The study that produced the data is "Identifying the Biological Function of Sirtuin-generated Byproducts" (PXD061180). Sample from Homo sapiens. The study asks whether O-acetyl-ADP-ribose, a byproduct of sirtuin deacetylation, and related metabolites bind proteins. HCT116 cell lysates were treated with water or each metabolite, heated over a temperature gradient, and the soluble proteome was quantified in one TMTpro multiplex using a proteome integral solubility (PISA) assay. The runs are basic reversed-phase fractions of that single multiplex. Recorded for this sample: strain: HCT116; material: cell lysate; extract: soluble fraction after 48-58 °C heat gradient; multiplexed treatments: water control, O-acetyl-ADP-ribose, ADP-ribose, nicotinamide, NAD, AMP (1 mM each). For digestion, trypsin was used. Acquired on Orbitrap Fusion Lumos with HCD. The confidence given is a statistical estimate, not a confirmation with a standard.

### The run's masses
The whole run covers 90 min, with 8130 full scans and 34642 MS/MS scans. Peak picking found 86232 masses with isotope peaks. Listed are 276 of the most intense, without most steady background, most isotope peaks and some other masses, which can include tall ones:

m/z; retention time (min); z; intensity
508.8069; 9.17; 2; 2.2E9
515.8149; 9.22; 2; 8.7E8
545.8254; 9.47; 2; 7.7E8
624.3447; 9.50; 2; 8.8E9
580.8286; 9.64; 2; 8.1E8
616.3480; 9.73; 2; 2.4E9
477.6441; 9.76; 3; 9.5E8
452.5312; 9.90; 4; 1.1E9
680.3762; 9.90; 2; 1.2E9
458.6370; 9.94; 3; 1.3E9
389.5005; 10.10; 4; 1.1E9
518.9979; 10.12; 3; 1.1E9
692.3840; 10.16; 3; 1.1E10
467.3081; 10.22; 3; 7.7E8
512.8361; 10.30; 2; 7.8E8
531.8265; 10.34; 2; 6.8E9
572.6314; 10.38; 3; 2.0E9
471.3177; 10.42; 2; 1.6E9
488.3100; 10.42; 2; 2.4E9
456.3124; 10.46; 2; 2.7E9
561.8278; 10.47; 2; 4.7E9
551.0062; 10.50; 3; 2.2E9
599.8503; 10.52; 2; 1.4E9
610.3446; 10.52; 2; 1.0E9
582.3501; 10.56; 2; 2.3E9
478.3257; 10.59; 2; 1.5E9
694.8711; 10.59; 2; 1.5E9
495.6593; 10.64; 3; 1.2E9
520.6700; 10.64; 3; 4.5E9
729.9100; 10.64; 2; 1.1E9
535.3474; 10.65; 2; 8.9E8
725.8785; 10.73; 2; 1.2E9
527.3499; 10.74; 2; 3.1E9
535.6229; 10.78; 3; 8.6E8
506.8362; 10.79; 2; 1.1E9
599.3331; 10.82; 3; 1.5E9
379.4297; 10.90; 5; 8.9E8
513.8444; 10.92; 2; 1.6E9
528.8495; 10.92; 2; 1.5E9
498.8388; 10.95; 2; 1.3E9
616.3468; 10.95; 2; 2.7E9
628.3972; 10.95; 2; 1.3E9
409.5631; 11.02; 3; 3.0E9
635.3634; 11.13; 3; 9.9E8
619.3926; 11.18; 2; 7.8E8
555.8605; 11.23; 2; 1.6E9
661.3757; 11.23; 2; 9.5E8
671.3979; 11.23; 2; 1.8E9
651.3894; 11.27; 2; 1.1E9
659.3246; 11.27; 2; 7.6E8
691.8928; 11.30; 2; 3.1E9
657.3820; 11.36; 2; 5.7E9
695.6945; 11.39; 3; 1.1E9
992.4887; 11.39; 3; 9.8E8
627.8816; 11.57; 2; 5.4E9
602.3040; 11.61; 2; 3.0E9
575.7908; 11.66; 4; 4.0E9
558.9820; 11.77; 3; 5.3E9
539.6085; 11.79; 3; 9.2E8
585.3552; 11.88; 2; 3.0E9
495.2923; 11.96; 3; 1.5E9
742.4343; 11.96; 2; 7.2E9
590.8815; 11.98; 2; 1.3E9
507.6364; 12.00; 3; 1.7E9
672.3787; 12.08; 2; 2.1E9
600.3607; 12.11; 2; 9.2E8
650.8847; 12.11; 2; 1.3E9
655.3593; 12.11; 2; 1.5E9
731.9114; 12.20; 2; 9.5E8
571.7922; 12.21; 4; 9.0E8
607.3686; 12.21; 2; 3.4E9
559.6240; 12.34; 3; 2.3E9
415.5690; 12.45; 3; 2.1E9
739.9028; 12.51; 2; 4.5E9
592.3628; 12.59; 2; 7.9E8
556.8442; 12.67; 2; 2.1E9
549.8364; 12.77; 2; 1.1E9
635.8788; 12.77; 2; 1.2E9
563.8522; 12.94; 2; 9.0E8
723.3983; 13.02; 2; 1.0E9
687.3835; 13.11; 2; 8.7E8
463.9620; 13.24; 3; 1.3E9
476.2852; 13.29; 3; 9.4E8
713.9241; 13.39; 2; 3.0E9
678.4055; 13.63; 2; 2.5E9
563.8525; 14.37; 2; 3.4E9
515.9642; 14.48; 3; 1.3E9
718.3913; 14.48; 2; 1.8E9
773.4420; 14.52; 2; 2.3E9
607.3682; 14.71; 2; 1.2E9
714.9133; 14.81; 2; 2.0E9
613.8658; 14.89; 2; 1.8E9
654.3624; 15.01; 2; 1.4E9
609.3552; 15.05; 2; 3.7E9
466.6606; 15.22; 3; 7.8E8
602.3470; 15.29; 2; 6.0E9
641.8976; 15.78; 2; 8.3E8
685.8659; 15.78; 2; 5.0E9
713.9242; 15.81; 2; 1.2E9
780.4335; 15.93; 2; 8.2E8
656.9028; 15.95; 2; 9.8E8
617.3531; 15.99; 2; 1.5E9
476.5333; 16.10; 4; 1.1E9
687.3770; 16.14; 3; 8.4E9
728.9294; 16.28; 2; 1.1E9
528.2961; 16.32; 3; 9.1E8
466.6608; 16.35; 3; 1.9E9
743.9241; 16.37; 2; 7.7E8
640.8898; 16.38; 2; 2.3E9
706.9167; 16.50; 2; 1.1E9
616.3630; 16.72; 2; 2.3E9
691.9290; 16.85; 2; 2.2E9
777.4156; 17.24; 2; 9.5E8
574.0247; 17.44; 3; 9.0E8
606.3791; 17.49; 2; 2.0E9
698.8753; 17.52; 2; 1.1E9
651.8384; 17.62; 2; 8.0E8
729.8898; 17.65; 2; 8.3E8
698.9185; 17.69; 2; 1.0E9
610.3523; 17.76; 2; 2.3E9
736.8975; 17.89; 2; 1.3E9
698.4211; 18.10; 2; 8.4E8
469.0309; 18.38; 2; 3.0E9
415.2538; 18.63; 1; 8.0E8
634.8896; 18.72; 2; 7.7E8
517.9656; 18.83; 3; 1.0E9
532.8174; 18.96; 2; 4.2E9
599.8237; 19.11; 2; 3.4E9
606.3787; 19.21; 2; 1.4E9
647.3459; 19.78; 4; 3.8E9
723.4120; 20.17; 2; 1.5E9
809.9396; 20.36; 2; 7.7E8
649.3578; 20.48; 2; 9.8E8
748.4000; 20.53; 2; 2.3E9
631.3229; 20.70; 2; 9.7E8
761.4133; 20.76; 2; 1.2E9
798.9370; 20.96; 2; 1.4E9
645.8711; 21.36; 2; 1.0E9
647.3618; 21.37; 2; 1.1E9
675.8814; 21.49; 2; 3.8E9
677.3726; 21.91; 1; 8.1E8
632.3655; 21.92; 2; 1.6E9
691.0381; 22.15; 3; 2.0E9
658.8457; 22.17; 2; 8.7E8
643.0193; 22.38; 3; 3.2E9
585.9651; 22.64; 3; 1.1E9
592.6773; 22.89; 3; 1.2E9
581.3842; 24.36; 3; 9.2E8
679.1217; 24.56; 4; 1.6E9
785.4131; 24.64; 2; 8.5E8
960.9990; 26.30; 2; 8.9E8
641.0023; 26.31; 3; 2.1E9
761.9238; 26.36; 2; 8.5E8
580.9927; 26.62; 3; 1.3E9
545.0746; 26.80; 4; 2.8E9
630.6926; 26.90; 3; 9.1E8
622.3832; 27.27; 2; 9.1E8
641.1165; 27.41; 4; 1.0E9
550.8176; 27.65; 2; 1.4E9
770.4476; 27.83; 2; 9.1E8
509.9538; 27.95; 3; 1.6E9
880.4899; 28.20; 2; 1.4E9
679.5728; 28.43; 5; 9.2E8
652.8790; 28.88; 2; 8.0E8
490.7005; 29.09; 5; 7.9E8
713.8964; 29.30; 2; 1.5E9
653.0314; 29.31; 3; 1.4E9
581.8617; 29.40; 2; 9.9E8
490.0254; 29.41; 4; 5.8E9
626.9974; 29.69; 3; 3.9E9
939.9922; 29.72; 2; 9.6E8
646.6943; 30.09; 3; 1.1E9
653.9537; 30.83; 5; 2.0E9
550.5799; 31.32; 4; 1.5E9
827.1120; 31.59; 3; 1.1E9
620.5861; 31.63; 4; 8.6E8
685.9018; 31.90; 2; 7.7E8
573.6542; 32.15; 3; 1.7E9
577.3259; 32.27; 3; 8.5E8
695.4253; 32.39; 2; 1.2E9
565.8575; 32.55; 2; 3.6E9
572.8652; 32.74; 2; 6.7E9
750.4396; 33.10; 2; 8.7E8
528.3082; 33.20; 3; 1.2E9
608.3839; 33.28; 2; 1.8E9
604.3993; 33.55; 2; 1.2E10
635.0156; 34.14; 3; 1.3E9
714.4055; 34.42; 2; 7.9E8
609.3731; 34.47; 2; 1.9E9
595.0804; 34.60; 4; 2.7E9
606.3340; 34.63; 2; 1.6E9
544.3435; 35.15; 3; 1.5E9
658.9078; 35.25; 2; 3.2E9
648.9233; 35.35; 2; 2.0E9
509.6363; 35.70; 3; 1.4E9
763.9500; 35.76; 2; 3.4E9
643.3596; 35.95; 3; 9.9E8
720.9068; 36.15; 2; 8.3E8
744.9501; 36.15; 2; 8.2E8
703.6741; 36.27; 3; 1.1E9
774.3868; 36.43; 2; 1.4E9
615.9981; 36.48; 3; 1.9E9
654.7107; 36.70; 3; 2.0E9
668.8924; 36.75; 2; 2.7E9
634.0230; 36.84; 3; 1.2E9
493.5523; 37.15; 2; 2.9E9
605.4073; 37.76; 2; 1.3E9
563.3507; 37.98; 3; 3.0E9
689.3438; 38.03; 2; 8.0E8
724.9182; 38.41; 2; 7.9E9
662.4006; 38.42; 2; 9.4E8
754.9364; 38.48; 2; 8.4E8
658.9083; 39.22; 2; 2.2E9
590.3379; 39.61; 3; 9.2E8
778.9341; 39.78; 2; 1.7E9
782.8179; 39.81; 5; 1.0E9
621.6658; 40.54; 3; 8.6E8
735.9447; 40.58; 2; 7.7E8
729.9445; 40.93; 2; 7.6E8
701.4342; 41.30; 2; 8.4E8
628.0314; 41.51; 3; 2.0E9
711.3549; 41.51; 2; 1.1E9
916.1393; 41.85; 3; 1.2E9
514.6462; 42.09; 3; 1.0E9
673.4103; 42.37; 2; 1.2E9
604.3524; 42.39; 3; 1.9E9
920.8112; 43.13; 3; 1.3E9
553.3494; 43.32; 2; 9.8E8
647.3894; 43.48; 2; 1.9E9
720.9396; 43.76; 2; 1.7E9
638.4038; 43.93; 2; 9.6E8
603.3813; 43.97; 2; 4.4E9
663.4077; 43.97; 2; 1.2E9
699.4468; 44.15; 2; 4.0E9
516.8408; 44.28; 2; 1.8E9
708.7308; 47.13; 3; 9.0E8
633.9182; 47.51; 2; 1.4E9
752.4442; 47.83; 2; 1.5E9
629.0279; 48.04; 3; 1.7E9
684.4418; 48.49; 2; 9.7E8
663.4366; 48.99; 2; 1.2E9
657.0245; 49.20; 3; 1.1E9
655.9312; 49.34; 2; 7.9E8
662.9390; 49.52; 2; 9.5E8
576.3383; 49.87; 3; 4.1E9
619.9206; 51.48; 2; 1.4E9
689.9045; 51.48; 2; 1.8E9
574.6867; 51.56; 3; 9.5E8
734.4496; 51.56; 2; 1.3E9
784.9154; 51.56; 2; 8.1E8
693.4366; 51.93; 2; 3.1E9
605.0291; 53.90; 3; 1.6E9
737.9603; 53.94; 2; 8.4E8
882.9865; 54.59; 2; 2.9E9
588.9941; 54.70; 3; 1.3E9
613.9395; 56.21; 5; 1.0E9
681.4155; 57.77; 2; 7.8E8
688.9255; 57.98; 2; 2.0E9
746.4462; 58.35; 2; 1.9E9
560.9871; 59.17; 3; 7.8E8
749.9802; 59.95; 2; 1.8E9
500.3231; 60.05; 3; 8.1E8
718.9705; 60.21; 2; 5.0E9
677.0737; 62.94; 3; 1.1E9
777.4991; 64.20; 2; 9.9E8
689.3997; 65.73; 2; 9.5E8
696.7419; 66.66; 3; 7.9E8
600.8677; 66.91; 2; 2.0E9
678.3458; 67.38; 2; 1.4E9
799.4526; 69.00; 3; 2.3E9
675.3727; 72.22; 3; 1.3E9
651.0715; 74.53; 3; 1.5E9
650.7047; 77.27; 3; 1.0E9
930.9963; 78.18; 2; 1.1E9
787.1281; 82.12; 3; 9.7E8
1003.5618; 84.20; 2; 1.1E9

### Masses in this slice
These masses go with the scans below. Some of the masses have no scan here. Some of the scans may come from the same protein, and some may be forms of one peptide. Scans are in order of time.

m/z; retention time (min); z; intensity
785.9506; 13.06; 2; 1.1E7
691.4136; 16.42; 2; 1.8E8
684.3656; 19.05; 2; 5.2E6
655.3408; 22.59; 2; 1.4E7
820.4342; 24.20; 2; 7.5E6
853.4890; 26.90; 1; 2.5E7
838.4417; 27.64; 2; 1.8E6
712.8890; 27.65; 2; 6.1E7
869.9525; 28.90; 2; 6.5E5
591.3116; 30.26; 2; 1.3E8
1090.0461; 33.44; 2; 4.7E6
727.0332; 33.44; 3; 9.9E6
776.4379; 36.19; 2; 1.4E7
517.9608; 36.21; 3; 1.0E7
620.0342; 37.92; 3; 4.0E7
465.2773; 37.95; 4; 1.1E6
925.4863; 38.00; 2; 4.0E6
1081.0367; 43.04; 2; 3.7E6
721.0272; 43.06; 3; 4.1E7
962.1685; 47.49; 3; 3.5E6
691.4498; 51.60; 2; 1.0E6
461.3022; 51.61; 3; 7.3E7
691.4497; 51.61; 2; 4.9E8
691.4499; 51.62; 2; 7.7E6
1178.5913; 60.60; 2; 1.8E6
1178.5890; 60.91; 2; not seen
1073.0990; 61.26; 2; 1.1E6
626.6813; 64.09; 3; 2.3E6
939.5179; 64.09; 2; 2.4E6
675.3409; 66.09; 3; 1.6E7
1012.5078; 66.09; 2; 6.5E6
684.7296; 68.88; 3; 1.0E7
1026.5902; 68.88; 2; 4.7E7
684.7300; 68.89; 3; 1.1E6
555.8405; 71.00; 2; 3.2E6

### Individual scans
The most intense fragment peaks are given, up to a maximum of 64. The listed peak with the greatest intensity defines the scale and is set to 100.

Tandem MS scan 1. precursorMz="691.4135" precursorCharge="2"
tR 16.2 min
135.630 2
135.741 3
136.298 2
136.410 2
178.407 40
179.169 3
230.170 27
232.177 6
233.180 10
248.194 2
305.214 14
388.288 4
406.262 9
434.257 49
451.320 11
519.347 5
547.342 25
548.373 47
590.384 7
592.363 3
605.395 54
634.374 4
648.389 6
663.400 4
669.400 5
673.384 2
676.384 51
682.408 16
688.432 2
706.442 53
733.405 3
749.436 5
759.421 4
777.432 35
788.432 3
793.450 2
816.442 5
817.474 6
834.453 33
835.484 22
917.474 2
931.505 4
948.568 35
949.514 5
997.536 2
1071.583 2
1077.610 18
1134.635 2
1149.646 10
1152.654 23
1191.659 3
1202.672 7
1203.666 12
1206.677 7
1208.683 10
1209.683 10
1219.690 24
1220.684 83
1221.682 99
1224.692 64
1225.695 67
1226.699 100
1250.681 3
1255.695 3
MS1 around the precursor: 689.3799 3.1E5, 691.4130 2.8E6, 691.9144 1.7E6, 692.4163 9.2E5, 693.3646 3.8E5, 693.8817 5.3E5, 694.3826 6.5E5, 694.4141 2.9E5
Hits:
* (tmtpro)-ELETGPK(tmtpro) - secure
From: Src substrate cortactin (CTTN, Q14247)
Annotation:
- 305.214: intact tag
- 406.262: a1
- 434.257: b1
- 451.320: y1
- 519.347: a2
- 547.342: b2
- 548.373: y2
- 605.395: y3
- 648.389: a3
- 676.384: b3
- 682.408: parent-H2O^2
- 688.432: y4-H2O
- 706.442: y4
- 749.436: a4
- 759.421: b4-H2O
- 777.432: b4
- 816.442: b5-H2O
- 817.474: y5-H2O
- 834.453: b5
- 835.484: y5
- 931.505: b6
- 948.568: y6

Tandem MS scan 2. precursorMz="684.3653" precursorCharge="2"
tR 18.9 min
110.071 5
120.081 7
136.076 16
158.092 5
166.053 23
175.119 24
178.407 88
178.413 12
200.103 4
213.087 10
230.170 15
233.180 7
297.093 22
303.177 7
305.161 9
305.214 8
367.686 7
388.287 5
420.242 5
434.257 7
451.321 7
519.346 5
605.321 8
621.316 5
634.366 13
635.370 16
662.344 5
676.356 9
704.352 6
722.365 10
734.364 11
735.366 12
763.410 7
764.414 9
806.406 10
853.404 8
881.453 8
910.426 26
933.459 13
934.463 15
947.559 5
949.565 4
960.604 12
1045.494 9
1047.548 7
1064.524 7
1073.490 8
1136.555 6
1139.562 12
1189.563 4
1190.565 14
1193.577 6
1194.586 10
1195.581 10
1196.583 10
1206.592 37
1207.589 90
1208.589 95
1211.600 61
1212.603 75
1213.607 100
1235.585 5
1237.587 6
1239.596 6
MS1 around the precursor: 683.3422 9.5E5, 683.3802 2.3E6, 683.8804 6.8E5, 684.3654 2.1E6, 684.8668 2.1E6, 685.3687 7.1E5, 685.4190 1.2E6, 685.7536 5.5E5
Hits:
* (tmtpro)-GNEEAQIFR - favoured
From: 116 kDa U5 small nuclear ribonucleoprotein component (EFTUD2, Q15029), if the peptide is right
Annotation:
- 120.081: imm(F)
- 158.092: y1-NH3
- 175.119: y1
- 305.161: y2-NH3
- 305.214: intact tag
- 605.321: b3
- 634.366: y5
- 734.364: b4
- 763.410: y6
- 933.459: b6
- 934.463: b6 M+1

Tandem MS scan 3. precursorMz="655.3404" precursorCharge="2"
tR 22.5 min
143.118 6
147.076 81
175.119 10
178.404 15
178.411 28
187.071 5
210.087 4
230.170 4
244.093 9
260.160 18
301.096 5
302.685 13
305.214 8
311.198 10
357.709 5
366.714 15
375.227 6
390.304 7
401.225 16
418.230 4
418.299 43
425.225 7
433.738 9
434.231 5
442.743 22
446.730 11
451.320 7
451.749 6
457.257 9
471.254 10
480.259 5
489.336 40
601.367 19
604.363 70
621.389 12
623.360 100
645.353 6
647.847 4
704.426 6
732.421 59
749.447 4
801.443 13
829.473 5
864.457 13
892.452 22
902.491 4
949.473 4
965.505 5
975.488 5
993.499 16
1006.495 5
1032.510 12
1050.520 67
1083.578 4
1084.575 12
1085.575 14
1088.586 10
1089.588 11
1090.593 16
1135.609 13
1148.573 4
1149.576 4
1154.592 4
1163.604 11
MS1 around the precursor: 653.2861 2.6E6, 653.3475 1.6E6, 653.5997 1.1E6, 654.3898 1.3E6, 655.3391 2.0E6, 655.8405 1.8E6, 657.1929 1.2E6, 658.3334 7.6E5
Hits:
* (tmtpro)-LADQC(cam)TGLQ - secure
From: Tubulin alpha-1B chain (TUBA1B, P68363) (or a close relative)
Annotation:
- 147.076: y1
- 187.071: int(AD)
- 244.093: int(DQ)
- 260.160: y2
- 305.214: intact tag
- 390.304: a1
- 418.230: y4
- 418.299: b1
- 489.336: b2
- 604.363: b3
- 704.426: a4
- 732.421: b4
- 864.457: a5
- 892.452: b5
- 965.505: a6
- 975.488: b6-H2O
- 993.499: b6
- 1032.510: b7-H2O
- 1050.520: b7
- 1135.609: a8
- 1163.604: b8

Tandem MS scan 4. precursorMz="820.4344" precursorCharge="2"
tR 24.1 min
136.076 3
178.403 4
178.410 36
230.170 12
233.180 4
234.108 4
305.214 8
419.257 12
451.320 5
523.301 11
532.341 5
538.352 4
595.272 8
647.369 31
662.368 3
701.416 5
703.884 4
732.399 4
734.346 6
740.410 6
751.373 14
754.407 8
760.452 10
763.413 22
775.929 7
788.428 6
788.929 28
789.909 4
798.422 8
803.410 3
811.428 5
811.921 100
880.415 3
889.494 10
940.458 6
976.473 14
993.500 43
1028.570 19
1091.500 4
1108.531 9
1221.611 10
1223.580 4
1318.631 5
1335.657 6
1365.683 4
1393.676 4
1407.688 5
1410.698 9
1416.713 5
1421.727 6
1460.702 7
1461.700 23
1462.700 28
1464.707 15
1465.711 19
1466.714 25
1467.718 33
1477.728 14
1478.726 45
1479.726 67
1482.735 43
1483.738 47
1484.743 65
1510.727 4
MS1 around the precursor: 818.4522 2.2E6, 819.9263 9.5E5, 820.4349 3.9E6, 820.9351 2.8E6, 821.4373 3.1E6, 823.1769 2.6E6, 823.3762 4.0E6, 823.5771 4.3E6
Hits:
* (tmtpro)-NLDIERPTYTN - secure
From: Tubulin alpha-1B chain (TUBA1B, P68363) (or a close relative)
Annotation:
- 136.076: imm(Y)
- 234.108: y2
- 305.214: intact tag
- 419.257: b1
- 523.301: b6^2
- 532.341: b2
- 595.272: y5
- 647.369: b3
- 703.884: b9^2
- 734.346: y6-NH3
- 751.373: y6
- 754.407: b10^2
- 760.452: b4
- 811.428: parent-H2O^2
- 811.921: parent-NH3^2
- 880.415: y7
- 889.494: b5
- 976.473: y8-NH3
- 993.500: y8
- 1028.570: b6-NH3
- 1091.500: y9-NH3
- 1108.531: y9
- 1221.611: y10

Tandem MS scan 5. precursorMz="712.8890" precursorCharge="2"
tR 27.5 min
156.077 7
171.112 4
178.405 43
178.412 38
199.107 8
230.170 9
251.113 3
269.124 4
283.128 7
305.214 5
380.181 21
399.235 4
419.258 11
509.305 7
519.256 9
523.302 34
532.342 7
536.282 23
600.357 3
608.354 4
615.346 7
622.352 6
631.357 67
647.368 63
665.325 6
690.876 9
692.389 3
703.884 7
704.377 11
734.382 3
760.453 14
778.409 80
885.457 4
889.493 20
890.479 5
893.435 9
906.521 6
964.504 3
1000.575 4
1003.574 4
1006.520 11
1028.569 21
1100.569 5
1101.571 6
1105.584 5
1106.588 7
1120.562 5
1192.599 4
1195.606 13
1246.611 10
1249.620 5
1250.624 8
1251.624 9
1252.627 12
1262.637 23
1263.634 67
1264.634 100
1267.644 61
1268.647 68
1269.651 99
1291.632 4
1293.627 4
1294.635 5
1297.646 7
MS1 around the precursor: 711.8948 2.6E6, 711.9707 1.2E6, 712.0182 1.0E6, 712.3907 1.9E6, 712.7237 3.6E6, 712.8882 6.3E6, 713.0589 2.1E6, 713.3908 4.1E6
Against scan 4, this peptide measures about 215.09 Da lighter. Recurring here: that scan's b1, b2, b3, b4, b5 and b6^2. Moved by the same mass: scan 4's y5 to 380.181 (y3 here), y6 to 536.282 (y4 here), y7 to 665.325 (y5 here), y8 to 778.409 (y6 here), y9 to 893.435 (y7 here).
Hits:
* (tmtpro)-NLDIERPTY - secure
From: Tubulin alpha-1B chain (TUBA1B, P68363) (or a close relative)
Annotation:
- 283.128: y2
- 305.214: intact tag
- 380.181: y3
- 399.235: int(IER)
- 419.258: b1
- 519.256: y4-NH3
- 523.302: b6^2
- 532.342: b2
- 536.282: y4
- 622.352: b8^2
- 647.368: b3
- 665.325: y5
- 703.884: parent-H2O^2
- 704.377: parent-NH3^2
- 760.453: b4
- 778.409: y6
- 889.493: b5
- 893.435: y7
- 1006.520: y8
- 1028.569: b6-NH3

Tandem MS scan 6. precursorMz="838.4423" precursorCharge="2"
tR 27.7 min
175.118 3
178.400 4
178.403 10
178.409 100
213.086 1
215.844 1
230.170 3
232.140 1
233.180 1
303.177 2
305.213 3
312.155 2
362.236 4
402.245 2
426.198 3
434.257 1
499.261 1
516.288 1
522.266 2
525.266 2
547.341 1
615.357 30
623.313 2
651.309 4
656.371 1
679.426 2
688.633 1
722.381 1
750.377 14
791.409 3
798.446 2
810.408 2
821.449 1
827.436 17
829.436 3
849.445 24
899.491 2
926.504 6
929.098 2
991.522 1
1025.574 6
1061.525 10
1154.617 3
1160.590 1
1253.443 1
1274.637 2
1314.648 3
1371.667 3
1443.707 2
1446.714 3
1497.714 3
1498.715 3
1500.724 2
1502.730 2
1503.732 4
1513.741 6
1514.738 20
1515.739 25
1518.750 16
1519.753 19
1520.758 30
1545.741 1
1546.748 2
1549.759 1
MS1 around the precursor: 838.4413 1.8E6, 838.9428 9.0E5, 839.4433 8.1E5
Hits:
* (tmtpro)-GC(cam)EVVPDVNVAGR - secure
From: Fermitin family homolog 1 (FERMT1, Q9BQL6)
Annotation:
- 175.118: y1
- 232.140: y2
- 303.177: y3
- 305.213: intact tag
- 312.155: int(VPD)
- 362.236: b1
- 402.245: y4
- 426.198: int(PDVN)
- 499.261: y5-NH3
- 516.288: y5
- 522.266: b2
- 525.266: int(PDVNV)
- 615.357: y6
- 623.313: a3
- 651.309: b3
- 722.381: a4
- 750.377: b4
- 810.408: y8-NH3
- 821.449: a5
- 827.436: y8
- 829.436: parent-H2O^2
- 849.445: b5
- 926.504: y9
- 1025.574: y10
- 1061.525: b7
- 1154.617: y11
- 1160.590: b8
- 1274.637: b9
- 1314.648: y12

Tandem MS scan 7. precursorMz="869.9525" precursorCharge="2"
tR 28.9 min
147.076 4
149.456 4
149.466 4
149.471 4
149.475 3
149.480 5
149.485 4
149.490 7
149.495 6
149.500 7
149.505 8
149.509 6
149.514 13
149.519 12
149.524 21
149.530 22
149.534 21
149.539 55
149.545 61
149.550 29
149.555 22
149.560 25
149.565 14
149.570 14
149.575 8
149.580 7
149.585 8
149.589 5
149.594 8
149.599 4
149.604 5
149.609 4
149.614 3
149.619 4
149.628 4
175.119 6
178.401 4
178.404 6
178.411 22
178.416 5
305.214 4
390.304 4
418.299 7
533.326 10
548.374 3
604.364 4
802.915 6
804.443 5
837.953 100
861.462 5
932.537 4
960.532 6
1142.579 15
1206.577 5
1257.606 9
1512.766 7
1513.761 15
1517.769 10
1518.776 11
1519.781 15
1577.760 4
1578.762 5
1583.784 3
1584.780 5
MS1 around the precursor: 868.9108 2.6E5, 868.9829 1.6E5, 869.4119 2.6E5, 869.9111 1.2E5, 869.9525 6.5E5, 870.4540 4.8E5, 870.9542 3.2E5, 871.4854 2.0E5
Hits:
* (tmtpro)-IDAAEGVM(ox)LNTER - favoured
From: 116 kDa U5 small nuclear ribonucleoprotein component (EFTUD2, Q15029), if the peptide is right
Annotation:
- 175.119: y1
- 305.214: intact tag
- 390.304: a1
- 418.299: b1
- 533.326: b2
- 604.364: b3
- 804.443: b5
- 837.953: parent-CH4SO^2
- 861.462: b6
- 932.537: a7
- 960.532: b7
- 1142.579: y11-CH4SO
- 1206.577: y11
- 1257.606: y12-CH4SO

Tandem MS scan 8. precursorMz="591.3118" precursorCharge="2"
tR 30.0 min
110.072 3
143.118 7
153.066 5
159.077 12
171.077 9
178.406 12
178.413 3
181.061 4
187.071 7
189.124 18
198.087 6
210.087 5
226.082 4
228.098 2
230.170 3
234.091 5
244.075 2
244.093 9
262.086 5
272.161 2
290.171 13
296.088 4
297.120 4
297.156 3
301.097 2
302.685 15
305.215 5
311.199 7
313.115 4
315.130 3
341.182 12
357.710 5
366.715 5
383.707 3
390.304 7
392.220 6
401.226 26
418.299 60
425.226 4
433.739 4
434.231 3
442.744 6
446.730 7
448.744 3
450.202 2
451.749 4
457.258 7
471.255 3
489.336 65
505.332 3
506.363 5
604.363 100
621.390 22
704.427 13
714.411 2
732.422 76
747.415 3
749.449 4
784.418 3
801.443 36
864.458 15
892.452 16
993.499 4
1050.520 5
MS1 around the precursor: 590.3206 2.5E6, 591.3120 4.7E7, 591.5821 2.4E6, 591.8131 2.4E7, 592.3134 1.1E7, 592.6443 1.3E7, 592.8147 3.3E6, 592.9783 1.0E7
Compared with scan 3, the neutral mass is about 128.06 Da lighter. The peaks in common include scan 3's b1, b2, b3, b4, b5, b6 and b7. Shifted by that mass: that scan's y4 to 290.171 (y3 here).
Hits:
* (tmtpro)-LADQC(cam)TGL - secure
From: Tubulin alpha-1B chain (TUBA1B, P68363) (or a close relative)
Annotation:
- 159.077: int(TG)
- 187.071: int(AD)
- 189.124: y2
- 234.091: int(C(cam)T-CO)
- 244.075: int(C(cam)T-H2O)
- 244.093: int(DQ)
- 262.086: int(C(cam)T)
- 272.161: y3-H2O
- 290.171: y3
- 305.215: intact tag
- 315.130: int(ADQ)
- 390.304: a1
- 418.299: b1
- 450.202: y4
- 489.336: b2
- 604.363: b3
- 704.427: a4
- 714.411: b4-H2O
- 732.422: b4
- 864.458: a5
- 892.452: b5
- 993.499: b6
- 1050.520: b7

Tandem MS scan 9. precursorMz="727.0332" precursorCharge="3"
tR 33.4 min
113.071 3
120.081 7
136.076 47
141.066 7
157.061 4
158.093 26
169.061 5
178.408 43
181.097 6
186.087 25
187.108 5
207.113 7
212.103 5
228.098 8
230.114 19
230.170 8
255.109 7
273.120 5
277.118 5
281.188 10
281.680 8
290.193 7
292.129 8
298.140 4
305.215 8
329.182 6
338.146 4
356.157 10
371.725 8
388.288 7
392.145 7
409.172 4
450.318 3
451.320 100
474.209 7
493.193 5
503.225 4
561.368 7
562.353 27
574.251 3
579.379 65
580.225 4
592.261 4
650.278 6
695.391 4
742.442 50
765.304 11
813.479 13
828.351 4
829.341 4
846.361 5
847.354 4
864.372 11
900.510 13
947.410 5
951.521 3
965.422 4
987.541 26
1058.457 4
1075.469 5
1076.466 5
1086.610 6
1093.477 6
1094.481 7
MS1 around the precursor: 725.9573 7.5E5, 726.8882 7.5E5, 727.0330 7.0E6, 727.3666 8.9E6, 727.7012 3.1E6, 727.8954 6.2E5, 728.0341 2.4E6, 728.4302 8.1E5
Hits:
* NASTFEDVTQVSSAYQK(tmtpro) - secure
From: Src substrate cortactin (CTTN, Q14247)
Annotation:
- 120.081: imm(F)
- 136.076: imm(Y)
- 158.093: a2
- 169.061: b2-NH3
- 186.087: b2
- 187.108: int(VS)
- 212.103: int(TQ-H2O)
- 230.114: int(TQ)
- 255.109: b3-H2O
- 273.120: b3
- 277.118: int(FE)
- 281.680: y2-NH3^2
- 290.193: y2^2
- 292.129: int(YQ)
- 305.215: intact tag
- 329.182: int(VTQ)
- 356.157: b4-H2O
- 371.725: y3^2
- 392.145: int(FED)
- 409.172: int(SSAY)
- 451.320: y1
- 493.193: int(TFED)
- 503.225: b5-H2O
- 561.368: y2-H2O
- 562.353: y2-NH3
- 579.379: y2
- 650.278: b6
- 742.442: y3
- 765.304: b7
- 813.479: y4
- 846.361: b8-H2O
- 847.354: b8-NH3
- 864.372: b8
- 900.510: y5
- 947.410: b9-H2O
- 965.422: b9
- 987.541: y6
- 1075.469: b10-H2O
- 1076.466: b10-H2O M+1
- 1086.610: y7
- 1093.477: b10
- 1094.481: b10 M+1

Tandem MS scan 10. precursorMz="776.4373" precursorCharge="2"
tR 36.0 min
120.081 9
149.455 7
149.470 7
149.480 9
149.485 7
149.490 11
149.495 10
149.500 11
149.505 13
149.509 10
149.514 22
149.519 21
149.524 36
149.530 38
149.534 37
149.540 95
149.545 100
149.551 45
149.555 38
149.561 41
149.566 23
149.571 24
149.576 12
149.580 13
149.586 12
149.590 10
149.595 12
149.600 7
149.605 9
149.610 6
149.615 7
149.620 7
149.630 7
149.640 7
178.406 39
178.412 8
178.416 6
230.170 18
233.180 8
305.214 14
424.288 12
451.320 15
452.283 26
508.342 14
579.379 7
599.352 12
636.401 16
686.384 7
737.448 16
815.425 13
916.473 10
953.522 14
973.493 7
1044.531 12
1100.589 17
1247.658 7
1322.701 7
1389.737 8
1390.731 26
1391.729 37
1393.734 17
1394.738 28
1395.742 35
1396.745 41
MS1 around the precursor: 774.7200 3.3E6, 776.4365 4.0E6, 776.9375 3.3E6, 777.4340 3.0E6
Hits:
* (tmtpro)-FFSETGAGK(tmtpro) - secure
From: Tubulin alpha-1B chain (TUBA1B, P68363) (or a close relative)
Annotation:
- 120.081: imm(F)
- 305.214: intact tag
- 424.288: a1
- 451.320: y1
- 452.283: b1
- 508.342: y2
- 579.379: y3
- 599.352: b2
- 636.401: y4
- 686.384: b3
- 737.448: y5
- 815.425: b4
- 916.473: b5
- 953.522: y7
- 973.493: b6
- 1044.531: b7
- 1100.589: y8

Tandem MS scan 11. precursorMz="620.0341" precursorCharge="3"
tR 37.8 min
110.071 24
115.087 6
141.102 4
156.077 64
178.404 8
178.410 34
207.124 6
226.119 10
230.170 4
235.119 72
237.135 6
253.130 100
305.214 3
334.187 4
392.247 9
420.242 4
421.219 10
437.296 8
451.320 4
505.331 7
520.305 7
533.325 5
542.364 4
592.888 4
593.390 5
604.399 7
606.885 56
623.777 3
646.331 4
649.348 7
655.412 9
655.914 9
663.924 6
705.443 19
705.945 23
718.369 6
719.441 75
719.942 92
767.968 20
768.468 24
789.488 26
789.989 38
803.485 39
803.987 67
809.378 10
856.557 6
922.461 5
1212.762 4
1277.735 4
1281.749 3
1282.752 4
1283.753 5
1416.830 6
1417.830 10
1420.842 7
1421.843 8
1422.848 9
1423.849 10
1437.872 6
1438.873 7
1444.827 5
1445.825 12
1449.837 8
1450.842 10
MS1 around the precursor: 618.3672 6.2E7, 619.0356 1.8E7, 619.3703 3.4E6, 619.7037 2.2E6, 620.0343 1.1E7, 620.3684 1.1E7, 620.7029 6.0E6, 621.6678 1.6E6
Hits:
* (tmtpro)-SIVIRPLEPQPAPH - secure
From: 116 kDa U5 small nuclear ribonucleoprotein component (EFTUD2, Q15029)
Annotation:
- 110.071: imm(H)
- 156.077: y1
- 226.119: int(PQ)
- 235.119: y2-H2O
- 253.130: y2
- 305.214: intact tag
- 392.247: b1
- 421.219: y4
- 437.296: b5^2
- 505.331: b2
- 542.364: b7^2
- 604.399: b3
- 606.885: b8^2
- 646.331: y6
- 655.412: b9^2
- 655.914: b9^2 M+1
- 719.441: b10^2
- 719.942: b10^2 M+1
- 767.968: b11^2
- 768.468: b11^2 M+1
- 803.485: b12^2
- 803.987: b12^2 M+1
- 856.557: b5-NH3
- 1212.762: b8
- 1420.842: b10-NH3
- 1421.843: b10-NH3 M+1
- 1422.848: b10-NH3 M+2
- 1423.849: b10-NH3 M+3
- 1437.872: b10
- 1438.873: b10 M+1

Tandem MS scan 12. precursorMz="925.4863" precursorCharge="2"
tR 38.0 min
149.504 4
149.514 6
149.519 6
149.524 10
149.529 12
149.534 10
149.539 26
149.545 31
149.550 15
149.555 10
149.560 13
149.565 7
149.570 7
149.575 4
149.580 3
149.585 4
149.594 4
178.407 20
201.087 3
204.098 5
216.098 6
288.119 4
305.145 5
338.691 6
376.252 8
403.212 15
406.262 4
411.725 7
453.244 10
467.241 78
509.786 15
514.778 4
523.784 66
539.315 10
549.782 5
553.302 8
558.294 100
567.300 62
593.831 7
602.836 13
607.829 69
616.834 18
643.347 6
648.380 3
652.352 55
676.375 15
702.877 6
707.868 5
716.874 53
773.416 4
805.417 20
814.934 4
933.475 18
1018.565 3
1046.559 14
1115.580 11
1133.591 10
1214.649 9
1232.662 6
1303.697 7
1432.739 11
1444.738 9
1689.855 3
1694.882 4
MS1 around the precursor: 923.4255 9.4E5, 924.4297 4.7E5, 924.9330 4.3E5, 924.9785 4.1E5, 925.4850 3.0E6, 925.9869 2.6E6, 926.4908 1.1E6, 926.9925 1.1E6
Hits:
* (tmtpro)-AYHEQLSVAEITNA - secure
From: Tubulin alpha-1B chain (TUBA1B, P68363) (or a close relative)
Annotation:
- 201.087: int(AE)
- 204.098: y2
- 216.098: int(TN)
- 288.119: y3-NH3
- 305.145: y3
- 376.252: b1
- 539.315: b2
- 558.294: b7-H2O^2
- 567.300: b7^2
- 607.829: b8-H2O^2
- 616.834: b8^2
- 643.347: b9-H2O^2
- 648.380: a3
- 652.352: b9^2
- 676.375: b3
- 707.868: b10-H2O^2
- 716.874: b10^2
- 773.416: b11^2
- 805.417: b4
- 814.934: b12-H2O^2
- 933.475: b5
- 1018.565: a6
- 1046.559: b6
- 1115.580: b7-H2O
- 1133.591: b7
- 1214.649: b8-H2O
- 1232.662: b8
- 1303.697: b9
- 1432.739: b10

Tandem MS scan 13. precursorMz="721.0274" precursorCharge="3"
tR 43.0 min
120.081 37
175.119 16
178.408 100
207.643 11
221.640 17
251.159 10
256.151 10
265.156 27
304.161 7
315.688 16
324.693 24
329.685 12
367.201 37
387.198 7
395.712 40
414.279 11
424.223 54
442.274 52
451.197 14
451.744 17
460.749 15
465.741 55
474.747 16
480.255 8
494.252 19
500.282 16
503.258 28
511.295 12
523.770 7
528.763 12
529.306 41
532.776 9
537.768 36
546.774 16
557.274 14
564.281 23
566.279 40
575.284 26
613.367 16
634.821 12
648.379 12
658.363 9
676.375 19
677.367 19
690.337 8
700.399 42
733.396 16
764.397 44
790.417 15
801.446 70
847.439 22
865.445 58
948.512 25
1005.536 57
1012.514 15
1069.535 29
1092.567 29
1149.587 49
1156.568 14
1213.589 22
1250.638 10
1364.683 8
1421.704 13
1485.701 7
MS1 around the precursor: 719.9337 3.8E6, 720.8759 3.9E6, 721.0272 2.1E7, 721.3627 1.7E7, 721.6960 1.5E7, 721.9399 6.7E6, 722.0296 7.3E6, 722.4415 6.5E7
Hits:
* (tmtpro)-HSFGGGTGSGFTSLLM(ox)ER - secure
From: Tubulin alpha-1B chain (TUBA1B, P68363) (or a close relative)
Annotation:
- 120.081: imm(F)
- 175.119: y1
- 221.640: b1^2
- 256.151: b2-H2O^2
- 265.156: b2^2
- 304.161: y2
- 329.685: b3-H2O^2
- 367.201: b4^2
- 387.198: y3-CH4SO
- 395.712: b5^2
- 414.279: a1
- 424.223: b6^2
- 442.274: b1
- 451.197: y3
- 465.741: b7-H2O^2
- 474.747: b7^2
- 494.252: b8-H2O^2
- 500.282: y4-CH4SO
- 503.258: b8^2
- 511.295: b2-H2O
- 529.306: b2
- 537.768: b9-H2O^2
- 546.774: b9^2
- 564.281: y4
- 566.279: b10-H2O^2
- 575.284: b10^2
- 613.367: y5-CH4SO
- 648.379: a3
- 658.363: b3-H2O
- 676.375: b3
- 677.367: y5
- 690.337: b12-H2O^2
- 700.399: y6-CH4SO
- 733.396: b4
- 764.397: y6
- 790.417: b5
- 801.446: y7-CH4SO
- 847.439: b6
- 865.445: y7
- 948.512: y8-CH4SO
- 1005.536: y9-CH4SO
- 1012.514: y8
- 1069.535: y9
- 1092.567: y10-CH4SO
- 1149.587: y11-CH4SO
- 1156.568: y10
- 1213.589: y11
- 1250.638: y12-CH4SO
- 1364.683: y14-CH4SO
- 1421.704: y15-CH4SO
- 1485.701: y15

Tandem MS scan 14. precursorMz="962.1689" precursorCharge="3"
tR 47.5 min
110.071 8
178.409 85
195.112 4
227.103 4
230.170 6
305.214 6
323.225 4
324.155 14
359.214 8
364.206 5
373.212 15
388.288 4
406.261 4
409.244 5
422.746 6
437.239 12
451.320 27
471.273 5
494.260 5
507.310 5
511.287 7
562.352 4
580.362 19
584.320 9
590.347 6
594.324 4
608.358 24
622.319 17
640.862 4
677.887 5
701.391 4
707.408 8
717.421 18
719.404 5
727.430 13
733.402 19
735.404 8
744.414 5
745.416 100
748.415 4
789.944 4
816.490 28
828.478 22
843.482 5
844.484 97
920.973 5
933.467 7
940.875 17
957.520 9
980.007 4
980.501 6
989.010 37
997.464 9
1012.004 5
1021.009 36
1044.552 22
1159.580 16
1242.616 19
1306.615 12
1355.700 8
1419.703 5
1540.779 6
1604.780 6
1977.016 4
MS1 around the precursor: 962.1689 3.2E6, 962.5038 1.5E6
Hits:
* (tmtpro)-TTTHVPPELGQIM(ox)DSETFEK(tmtpro) - secure
From: CAAX prenyl protease 1 homolog (ZMPSTE24, O75844)
Annotation:
- 110.071: imm(H)
- 195.112: int(PP)
- 227.103: int(PE)
- 305.214: intact tag
- 324.155: int(PPE)
- 364.206: b4-H2O^2
- 373.212: b4^2
- 406.261: b1
- 422.746: b5^2
- 437.239: int(PPEL)
- 451.320: y1
- 471.273: b6^2
- 494.260: int(PPELG)
- 507.310: b2
- 562.352: y2-H2O
- 580.362: y2
- 584.320: b8^2
- 590.347: b3-H2O
- 608.358: b3
- 622.319: int(PPELGQ)
- 640.862: b9^2
- 717.421: a4
- 727.430: y3
- 733.402: b11^2
- 745.416: b4
- 789.944: b12^2
- 816.490: a5
- 828.478: y4
- 844.484: b5
- 920.973: b14^2
- 957.520: y5
- 989.010: y15-CH4SO^2
- 1012.004: y15-H2O^2
- 1021.009: y15^2
- 1044.552: y6
- 1159.580: y7
- 1242.616: y8-CH4SO
- 1306.615: y8
- 1355.700: y9-CH4SO
- 1419.703: y9
- 1540.779: y11-CH4SO
- 1604.780: y11
- 1977.016: y15-CH4SO

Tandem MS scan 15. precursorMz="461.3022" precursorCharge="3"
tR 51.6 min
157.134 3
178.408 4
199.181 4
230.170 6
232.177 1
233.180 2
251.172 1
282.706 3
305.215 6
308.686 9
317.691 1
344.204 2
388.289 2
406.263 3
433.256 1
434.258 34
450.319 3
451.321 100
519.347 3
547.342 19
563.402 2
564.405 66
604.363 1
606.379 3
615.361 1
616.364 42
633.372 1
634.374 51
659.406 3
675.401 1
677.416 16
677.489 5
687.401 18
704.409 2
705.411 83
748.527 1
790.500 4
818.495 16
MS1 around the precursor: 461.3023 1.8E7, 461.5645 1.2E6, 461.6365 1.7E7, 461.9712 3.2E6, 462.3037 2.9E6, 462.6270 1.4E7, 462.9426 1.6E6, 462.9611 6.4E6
Hits:
* (tmtpro)-EISAILK(tmtpro) - probable
* (tmtpro)-ELSAILK(tmtpro) - outside chance
From: Carboxymethylenebutenolidase homolog (CMBL, Q96DG6) (or a close relative)
Annotation for the leading candidate:
- 282.706: y2^2
- 305.215: intact tag
- 406.263: a1
- 434.258: b1
- 451.321: y1
- 519.347: a2
- 547.342: b2
- 564.405: y2
- 606.379: a3
- 616.364: b3-H2O
- 634.374: b3
- 677.416: a4
- 677.489: y3
- 687.401: b4-H2O
- 705.411: b4
- 748.527: y4
- 790.500: a5
- 818.495: b5

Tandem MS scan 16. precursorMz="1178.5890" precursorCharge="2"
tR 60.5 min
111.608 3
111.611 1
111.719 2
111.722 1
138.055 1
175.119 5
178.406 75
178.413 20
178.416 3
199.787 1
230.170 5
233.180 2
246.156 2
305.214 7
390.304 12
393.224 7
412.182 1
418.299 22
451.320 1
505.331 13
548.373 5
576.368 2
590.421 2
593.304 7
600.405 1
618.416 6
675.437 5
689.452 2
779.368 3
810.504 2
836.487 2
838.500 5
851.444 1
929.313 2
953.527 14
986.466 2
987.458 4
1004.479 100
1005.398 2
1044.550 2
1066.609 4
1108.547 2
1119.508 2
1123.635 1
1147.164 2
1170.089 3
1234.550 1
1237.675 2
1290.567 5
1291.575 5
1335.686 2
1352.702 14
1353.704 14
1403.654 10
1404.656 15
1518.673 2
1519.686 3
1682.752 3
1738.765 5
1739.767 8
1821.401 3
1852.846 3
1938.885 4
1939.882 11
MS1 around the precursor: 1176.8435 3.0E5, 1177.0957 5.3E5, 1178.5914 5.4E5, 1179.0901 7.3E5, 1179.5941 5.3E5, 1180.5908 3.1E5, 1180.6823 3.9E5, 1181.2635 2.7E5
Hits:
* (tmtpro)-ISLGYDIGNDPQGEAEFAR - secure
From: Alpha-actinin-1 (ACTN1, P12814)
Annotation:
- 175.119: y1
- 246.156: y2
- 305.214: intact tag
- 390.304: a1
- 393.224: y3
- 412.182: int(PQGE)
- 418.299: b1
- 505.331: b2
- 590.421: a3
- 593.304: y5
- 600.405: b3-H2O
- 618.416: b3
- 675.437: b4
- 779.368: y7
- 810.504: a5
- 838.500: b5
- 953.527: b6
- 986.466: y9-H2O
- 987.458: y9-NH3
- 1004.479: y9
- 1066.609: b7
- 1119.508: y10
- 1123.635: b8
- 1237.675: b9
- 1290.567: y12
- 1291.575: y12 M+1
- 1335.686: b10-NH3
- 1352.702: b10
- 1353.704: b10 M+1
- 1403.654: y13
- 1404.656: y13 M+1
- 1518.673: y14
- 1519.686: y14 M+1
- 1738.765: y16
- 1739.767: y16 M+1
- 1938.885: y18

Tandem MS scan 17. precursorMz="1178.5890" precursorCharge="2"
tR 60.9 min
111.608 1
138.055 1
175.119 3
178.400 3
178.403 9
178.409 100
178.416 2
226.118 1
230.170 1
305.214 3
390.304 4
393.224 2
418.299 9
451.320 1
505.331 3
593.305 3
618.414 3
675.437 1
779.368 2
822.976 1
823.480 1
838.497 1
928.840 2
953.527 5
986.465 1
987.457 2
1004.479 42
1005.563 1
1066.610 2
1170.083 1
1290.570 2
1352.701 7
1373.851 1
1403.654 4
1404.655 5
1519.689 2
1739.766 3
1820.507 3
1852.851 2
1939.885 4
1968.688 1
The same precursor as scan 16 and at about the same time. Recurring here: that scan's b10, y1, y3, y5, y7, y9, y12 and y13.
Hits:
* (tmtpro)-ISLGYDIGNDPQGEAEFAR - secure
From: Alpha-actinin-1 (ACTN1, P12814)
Annotation:
- 175.119: y1
- 305.214: intact tag
- 390.304: a1
- 393.224: y3
- 418.299: b1
- 505.331: b2
- 593.305: y5
- 618.414: b3
- 675.437: b4
- 779.368: y7
- 838.497: b5
- 953.527: b6
- 986.465: y9-H2O
- 987.457: y9-NH3
- 1004.479: y9
- 1066.610: b7
- 1170.083: parent-NH3^2
- 1290.570: y12
- 1352.701: b10
- 1403.654: y13
- 1404.655: y13 M+1

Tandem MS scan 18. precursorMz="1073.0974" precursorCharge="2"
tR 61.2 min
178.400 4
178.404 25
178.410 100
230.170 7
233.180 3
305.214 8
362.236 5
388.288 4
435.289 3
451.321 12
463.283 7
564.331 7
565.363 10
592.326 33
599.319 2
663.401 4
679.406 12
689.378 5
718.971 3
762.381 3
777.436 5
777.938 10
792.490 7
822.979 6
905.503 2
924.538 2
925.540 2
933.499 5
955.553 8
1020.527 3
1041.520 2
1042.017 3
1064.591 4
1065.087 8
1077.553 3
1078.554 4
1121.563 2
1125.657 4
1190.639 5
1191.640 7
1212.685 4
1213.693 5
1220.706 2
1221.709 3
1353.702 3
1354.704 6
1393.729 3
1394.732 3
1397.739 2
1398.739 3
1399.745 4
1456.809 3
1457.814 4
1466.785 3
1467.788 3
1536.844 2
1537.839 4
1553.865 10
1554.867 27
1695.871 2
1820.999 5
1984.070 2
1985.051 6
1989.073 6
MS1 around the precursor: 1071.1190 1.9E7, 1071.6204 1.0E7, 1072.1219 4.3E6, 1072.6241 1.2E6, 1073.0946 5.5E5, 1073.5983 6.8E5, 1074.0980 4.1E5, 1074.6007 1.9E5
Hits:
* (tmtpro)-GTEPPFSGIYLNNK(tmtpro) - secure
From: Methionine-R-sulfoxide reductase B2, mitochondrial (MSRB2, Q9Y3D2)
Annotation:
- 305.214: intact tag
- 362.236: b1
- 435.289: a2
- 451.321: y1
- 463.283: b2
- 564.331: a3
- 565.363: y2
- 592.326: b3
- 599.319: int(PPFSGI)
- 679.406: y3
- 689.378: b4
- 777.436: y11^2
- 777.938: y11^2 M+1
- 792.490: y4
- 905.503: a6
- 933.499: b6
- 955.553: y5
- 1020.527: b7
- 1064.591: parent-NH3^2
- 1065.087: parent-NH3^2 M+1
- 1077.553: b8
- 1078.554: b8 M+1
- 1125.657: y7
- 1190.639: b9
- 1191.640: b9 M+1
- 1212.685: y8
- 1213.693: y8 M+1
- 1353.702: b10
- 1456.809: y10
- 1457.814: y10 M+1
- 1466.785: b11
- 1467.788: b11 M+1
- 1536.844: y11-NH3
- 1553.865: y11

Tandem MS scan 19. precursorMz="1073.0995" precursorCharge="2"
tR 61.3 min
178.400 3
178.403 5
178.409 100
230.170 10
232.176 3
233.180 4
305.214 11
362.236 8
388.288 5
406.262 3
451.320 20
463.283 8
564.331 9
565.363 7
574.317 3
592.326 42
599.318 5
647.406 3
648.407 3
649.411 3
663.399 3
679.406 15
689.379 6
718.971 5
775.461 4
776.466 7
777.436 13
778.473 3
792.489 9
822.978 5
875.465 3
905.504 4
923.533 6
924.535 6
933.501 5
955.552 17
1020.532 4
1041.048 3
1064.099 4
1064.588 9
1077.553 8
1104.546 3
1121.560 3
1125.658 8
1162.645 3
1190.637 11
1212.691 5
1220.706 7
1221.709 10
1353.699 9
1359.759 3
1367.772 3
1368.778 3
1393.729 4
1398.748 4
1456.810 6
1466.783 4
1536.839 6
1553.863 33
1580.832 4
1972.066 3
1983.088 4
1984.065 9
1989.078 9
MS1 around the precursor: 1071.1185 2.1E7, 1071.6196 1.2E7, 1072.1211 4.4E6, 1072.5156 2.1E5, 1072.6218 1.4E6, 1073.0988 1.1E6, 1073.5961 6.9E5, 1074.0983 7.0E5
The same precursor as scan 18 and at about the same time. The peaks in common include scan 18's y3, y4, y5, y7, y8, y10, y11 and y11^2.
Hits:
* (tmtpro)-GTEPPFSGIYLNNK(tmtpro) - secure
From: Methionine-R-sulfoxide reductase B2, mitochondrial (MSRB2, Q9Y3D2)
Annotation:
- 305.214: intact tag
- 362.236: b1
- 451.320: y1
- 463.283: b2
- 564.331: a3
- 565.363: y2
- 574.317: b3-H2O
- 592.326: b3
- 599.318: int(PPFSGI)
- 679.406: y3
- 689.379: b4
- 775.461: y4-NH3
- 777.436: y11^2
- 792.489: y4
- 905.504: a6
- 933.501: b6
- 955.552: y5
- 1020.532: b7
- 1064.099: parent-H2O^2
- 1064.588: parent-NH3^2
- 1077.553: b8
- 1125.658: y7
- 1162.645: a9
- 1190.637: b9
- 1212.691: y8
- 1353.699: b10
- 1359.759: y9
- 1456.810: y10
- 1466.783: b11
- 1536.839: y11-NH3
- 1553.863: y11
- 1580.832: b12

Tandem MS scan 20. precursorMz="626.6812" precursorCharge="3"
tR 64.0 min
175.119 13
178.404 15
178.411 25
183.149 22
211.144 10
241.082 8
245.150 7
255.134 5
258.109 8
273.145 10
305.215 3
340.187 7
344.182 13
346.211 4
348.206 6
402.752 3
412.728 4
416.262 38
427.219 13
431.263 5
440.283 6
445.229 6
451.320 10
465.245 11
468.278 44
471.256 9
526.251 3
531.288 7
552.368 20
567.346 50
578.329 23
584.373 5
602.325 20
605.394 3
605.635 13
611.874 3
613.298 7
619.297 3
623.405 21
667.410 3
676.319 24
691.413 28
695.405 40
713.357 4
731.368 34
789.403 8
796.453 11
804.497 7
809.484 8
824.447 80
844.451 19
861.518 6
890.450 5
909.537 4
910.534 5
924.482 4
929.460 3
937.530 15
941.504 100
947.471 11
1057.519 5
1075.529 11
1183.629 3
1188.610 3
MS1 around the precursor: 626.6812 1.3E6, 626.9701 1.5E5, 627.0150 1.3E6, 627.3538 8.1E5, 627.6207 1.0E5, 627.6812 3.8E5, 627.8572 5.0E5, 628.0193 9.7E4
Hits:
* (tmtpro)-YVQELPLEADGALR - secure
From: von Willebrand factor A domain-containing protein 5A (VWA5A, O00534)
Annotation:
- 175.119: y1
- 183.149: int(LP-CO)
- 211.144: int(LP)
- 258.109: int(QE)
- 305.215: intact tag
- 340.187: int(ELP)
- 416.262: y4
- 440.283: a1
- 468.278: b1
- 471.256: y9^2
- 526.251: int(PLEAD)
- 531.288: y5
- 567.346: b2
- 602.325: y6
- 667.410: a3
- 695.405: b3
- 713.357: y7-H2O
- 731.368: y7
- 796.453: a4
- 824.447: b4
- 844.451: y8
- 909.537: a5
- 924.482: y9-NH3
- 937.530: b5
- 941.504: y9
- 1183.629: y11

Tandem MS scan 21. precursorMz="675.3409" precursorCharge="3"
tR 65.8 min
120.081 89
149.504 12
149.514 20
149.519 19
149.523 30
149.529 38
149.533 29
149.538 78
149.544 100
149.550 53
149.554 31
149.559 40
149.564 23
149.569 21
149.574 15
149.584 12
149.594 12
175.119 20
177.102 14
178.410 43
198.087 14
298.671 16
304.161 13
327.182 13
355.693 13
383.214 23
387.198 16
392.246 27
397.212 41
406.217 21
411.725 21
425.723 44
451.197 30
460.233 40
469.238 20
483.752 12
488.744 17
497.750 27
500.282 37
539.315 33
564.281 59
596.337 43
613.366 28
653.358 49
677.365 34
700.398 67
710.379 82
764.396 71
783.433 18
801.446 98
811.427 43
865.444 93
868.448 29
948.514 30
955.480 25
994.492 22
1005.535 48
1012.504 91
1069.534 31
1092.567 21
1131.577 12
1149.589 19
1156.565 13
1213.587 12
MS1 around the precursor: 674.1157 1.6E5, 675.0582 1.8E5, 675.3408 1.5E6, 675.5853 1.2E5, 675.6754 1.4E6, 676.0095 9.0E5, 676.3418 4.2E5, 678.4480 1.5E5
Compared with scan 13, this peptide measures about 137.06 Da lighter. Recurring here: scan 13's y3, y4, y5, y6, y7, y9, y10 and y11. Moved by the same mass: that scan's b2 to 392.246 (b1 here), b3 to 539.315 (b2 here), b4 to 596.337 (b3 here), b5 to 653.358 (b4 here), b6 to 710.379 (b5 here).
Hits:
* (tmtpro)-SFGGGTGSGFTSLLM(ox)ER - secure
From: Tubulin alpha-1B chain (TUBA1B, P68363) (or a close relative)
Annotation:
- 120.081: imm(F)
- 175.119: y1
- 304.161: y2
- 387.198: y3-CH4SO
- 392.246: b1
- 451.197: y3
- 497.750: y8-H2O^2
- 500.282: y4-CH4SO
- 539.315: b2
- 564.281: y4
- 596.337: b3
- 613.366: y5-CH4SO
- 653.358: b4
- 677.365: y5
- 700.398: y6-CH4SO
- 710.379: b5
- 764.396: y6
- 783.433: a6
- 801.446: y7-CH4SO
- 811.427: b6
- 865.444: y7
- 868.448: b7
- 948.514: y8-CH4SO
- 955.480: b8
- 994.492: b9-H2O
- 1005.535: y9-CH4SO
- 1012.504: b9
- 1069.534: y9
- 1092.567: y10-CH4SO
- 1149.589: y11-CH4SO
- 1156.565: y10
- 1213.587: y11

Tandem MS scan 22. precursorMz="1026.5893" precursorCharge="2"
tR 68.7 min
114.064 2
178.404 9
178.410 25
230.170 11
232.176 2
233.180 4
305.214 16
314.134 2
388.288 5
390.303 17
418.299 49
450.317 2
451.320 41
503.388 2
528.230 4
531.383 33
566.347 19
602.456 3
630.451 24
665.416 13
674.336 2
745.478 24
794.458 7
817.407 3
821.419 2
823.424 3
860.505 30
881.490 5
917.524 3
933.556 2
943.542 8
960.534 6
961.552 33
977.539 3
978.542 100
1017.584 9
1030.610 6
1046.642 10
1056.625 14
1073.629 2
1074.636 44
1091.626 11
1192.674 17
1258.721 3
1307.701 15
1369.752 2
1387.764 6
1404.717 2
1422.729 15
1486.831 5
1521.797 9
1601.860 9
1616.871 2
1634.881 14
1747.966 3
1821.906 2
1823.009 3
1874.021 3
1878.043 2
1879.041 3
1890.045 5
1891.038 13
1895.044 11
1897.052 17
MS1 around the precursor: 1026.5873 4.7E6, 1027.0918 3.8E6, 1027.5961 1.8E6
Hits:
* (tmtpro)-ILVDDTLPSEVDK(tmtpro) - secure
From: 116 kDa U5 small nuclear ribonucleoprotein component (EFTUD2, Q15029)
Annotation:
- 305.214: intact tag
- 314.134: int(PSE)
- 390.303: a1
- 418.299: b1
- 451.320: y1
- 503.388: a2
- 528.230: int(PSEVD)
- 531.383: b2
- 566.347: y2
- 602.456: a3
- 630.451: b3
- 665.416: y3
- 745.478: b4
- 794.458: y4
- 860.505: b5
- 881.490: y5
- 933.556: a6
- 943.542: b6-H2O
- 960.534: y6-H2O
- 961.552: b6
- 978.542: y6
- 1017.584: parent-H2O^2
- 1046.642: a7
- 1056.625: b7-H2O
- 1074.636: b7
- 1091.626: y7
- 1192.674: y8
- 1258.721: b9
- 1307.701: y9
- 1369.752: b10-H2O
- 1387.764: b10
- 1404.717: y10-H2O
- 1422.729: y10
- 1486.831: b11
- 1521.797: y11
- 1601.860: b12
- 1616.871: y12-H2O
- 1634.881: y12

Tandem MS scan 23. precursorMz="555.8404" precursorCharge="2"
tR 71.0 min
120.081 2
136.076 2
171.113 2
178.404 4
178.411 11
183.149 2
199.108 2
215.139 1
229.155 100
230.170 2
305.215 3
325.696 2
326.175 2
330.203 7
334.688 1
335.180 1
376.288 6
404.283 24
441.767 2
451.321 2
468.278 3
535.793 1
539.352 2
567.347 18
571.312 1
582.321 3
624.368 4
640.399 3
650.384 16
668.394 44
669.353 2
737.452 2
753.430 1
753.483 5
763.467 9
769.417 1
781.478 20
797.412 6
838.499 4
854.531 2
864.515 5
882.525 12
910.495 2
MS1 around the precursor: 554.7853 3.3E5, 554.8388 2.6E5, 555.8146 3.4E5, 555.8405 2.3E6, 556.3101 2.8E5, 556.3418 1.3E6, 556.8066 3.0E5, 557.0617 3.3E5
Hits:
* (tmtpro)-VYTITPL - probable
From: Beta-arrestin-2 (ARRB2, P32121)
Annotation:
- 136.076: imm(Y)
- 171.113: int(TP-CO)
- 199.108: int(TP)
- 215.139: int(TI)
- 229.155: y2
- 305.215: intact tag
- 330.203: y3
- 376.288: a1
- 404.283: b1
- 539.352: a2
- 567.347: b2
- 640.399: a3
- 650.384: b3-H2O
- 668.394: b3
- 753.483: a4
- 763.467: b4-H2O
- 781.478: b4
- 854.531: a5
- 864.515: b5-H2O
- 882.525: b5

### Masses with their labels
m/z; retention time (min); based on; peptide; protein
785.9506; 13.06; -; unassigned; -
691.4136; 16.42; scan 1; (tmtpro)-ELETGPK(tmtpro); CTTN
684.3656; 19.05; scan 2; (tmtpro)-GNEEAQIFR (uncertain); EFTUD2, if the peptide is right
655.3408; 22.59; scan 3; (tmtpro)-LADQC(cam)TGLQ; TUBA1B (or a close relative)
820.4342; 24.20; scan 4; (tmtpro)-NLDIERPTYTN; TUBA1B (or a close relative)
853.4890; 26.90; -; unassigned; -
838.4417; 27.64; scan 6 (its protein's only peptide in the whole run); (tmtpro)-GC(cam)EVVPDVNVAGR; FERMT1 (rests on one peptide)
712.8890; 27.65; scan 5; (tmtpro)-NLDIERPTY; TUBA1B (or a close relative)
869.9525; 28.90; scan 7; (tmtpro)-IDAAEGVM(ox)LNTER (uncertain); EFTUD2, if the peptide is right
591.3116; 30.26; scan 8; (tmtpro)-LADQC(cam)TGL; TUBA1B (or a close relative)
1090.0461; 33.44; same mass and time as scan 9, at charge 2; NASTFEDVTQVSSAYQK(tmtpro); CTTN
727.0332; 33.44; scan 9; NASTFEDVTQVSSAYQK(tmtpro); CTTN
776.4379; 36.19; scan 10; (tmtpro)-FFSETGAGK(tmtpro); TUBA1B (or a close relative)
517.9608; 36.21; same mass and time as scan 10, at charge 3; (tmtpro)-FFSETGAGK(tmtpro); TUBA1B (or a close relative)
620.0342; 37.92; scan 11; (tmtpro)-SIVIRPLEPQPAPH; EFTUD2
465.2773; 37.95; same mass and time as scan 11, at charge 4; (tmtpro)-SIVIRPLEPQPAPH; EFTUD2
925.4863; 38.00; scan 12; (tmtpro)-AYHEQLSVAEITNA; TUBA1B (or a close relative)
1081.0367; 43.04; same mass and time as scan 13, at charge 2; (tmtpro)-HSFGGGTGSGFTSLLM(ox)ER; TUBA1B (or a close relative)
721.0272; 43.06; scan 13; (tmtpro)-HSFGGGTGSGFTSLLM(ox)ER; TUBA1B (or a close relative)
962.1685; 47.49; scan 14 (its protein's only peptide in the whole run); (tmtpro)-TTTHVPPELGQIM(ox)DSETFEK(tmtpro); ZMPSTE24 (rests on one peptide)
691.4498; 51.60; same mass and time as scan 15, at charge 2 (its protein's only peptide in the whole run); (tmtpro)-EISAILK(tmtpro); CMBL (or a close relative) (rests on one peptide)
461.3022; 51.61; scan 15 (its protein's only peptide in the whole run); (tmtpro)-EISAILK(tmtpro); CMBL (or a close relative) (rests on one peptide)
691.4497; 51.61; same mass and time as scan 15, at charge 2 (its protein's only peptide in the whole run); (tmtpro)-EISAILK(tmtpro); CMBL (or a close relative) (rests on one peptide)
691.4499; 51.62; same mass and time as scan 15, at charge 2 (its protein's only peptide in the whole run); (tmtpro)-EISAILK(tmtpro); CMBL (or a close relative) (rests on one peptide)
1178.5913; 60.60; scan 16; (tmtpro)-ISLGYDIGNDPQGEAEFAR; ACTN1
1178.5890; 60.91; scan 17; (tmtpro)-ISLGYDIGNDPQGEAEFAR; ACTN1
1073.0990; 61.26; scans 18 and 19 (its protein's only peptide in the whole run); (tmtpro)-GTEPPFSGIYLNNK(tmtpro); MSRB2 (rests on one peptide)
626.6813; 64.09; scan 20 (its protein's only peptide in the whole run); (tmtpro)-YVQELPLEADGALR; VWA5A (rests on one peptide)
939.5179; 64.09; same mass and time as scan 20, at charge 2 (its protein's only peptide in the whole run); (tmtpro)-YVQELPLEADGALR; VWA5A (rests on one peptide)
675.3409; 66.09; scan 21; (tmtpro)-SFGGGTGSGFTSLLM(ox)ER; TUBA1B (or a close relative)
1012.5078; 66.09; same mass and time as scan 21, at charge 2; (tmtpro)-SFGGGTGSGFTSLLM(ox)ER; TUBA1B (or a close relative)
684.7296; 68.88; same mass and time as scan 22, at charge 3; (tmtpro)-ILVDDTLPSEVDK(tmtpro); EFTUD2
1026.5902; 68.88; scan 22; (tmtpro)-ILVDDTLPSEVDK(tmtpro); EFTUD2
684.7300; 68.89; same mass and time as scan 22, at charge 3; (tmtpro)-ILVDDTLPSEVDK(tmtpro); EFTUD2
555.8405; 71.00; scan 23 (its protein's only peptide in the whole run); (tmtpro)-VYTITPL; ARRB2 (rests on one peptide)

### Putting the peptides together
- Scans 1 and 9: 2 peptides of Src substrate cortactin (CTTN, Q14247). These scans cover residues 73-79 and 320-336 of its 550 residues.
- Scans 3, 4, 5, 8, 10, 12, 13 and 21: 8 peptides of Tubulin alpha-1B chain (TUBA1B, P68363). These scans cover residues 52-60, 125-133, 139-156, 216-226 and 281-294 of its 451 residues. Each could also come from a close relative.
- Scans 11 and 22: 2 peptides of 116 kDa U5 small nuclear ribonucleoprotein component (EFTUD2, Q15029). These scans cover residues 744-756 and 915-928 of its 972 residues. Scans 2 and 7 may belong here too.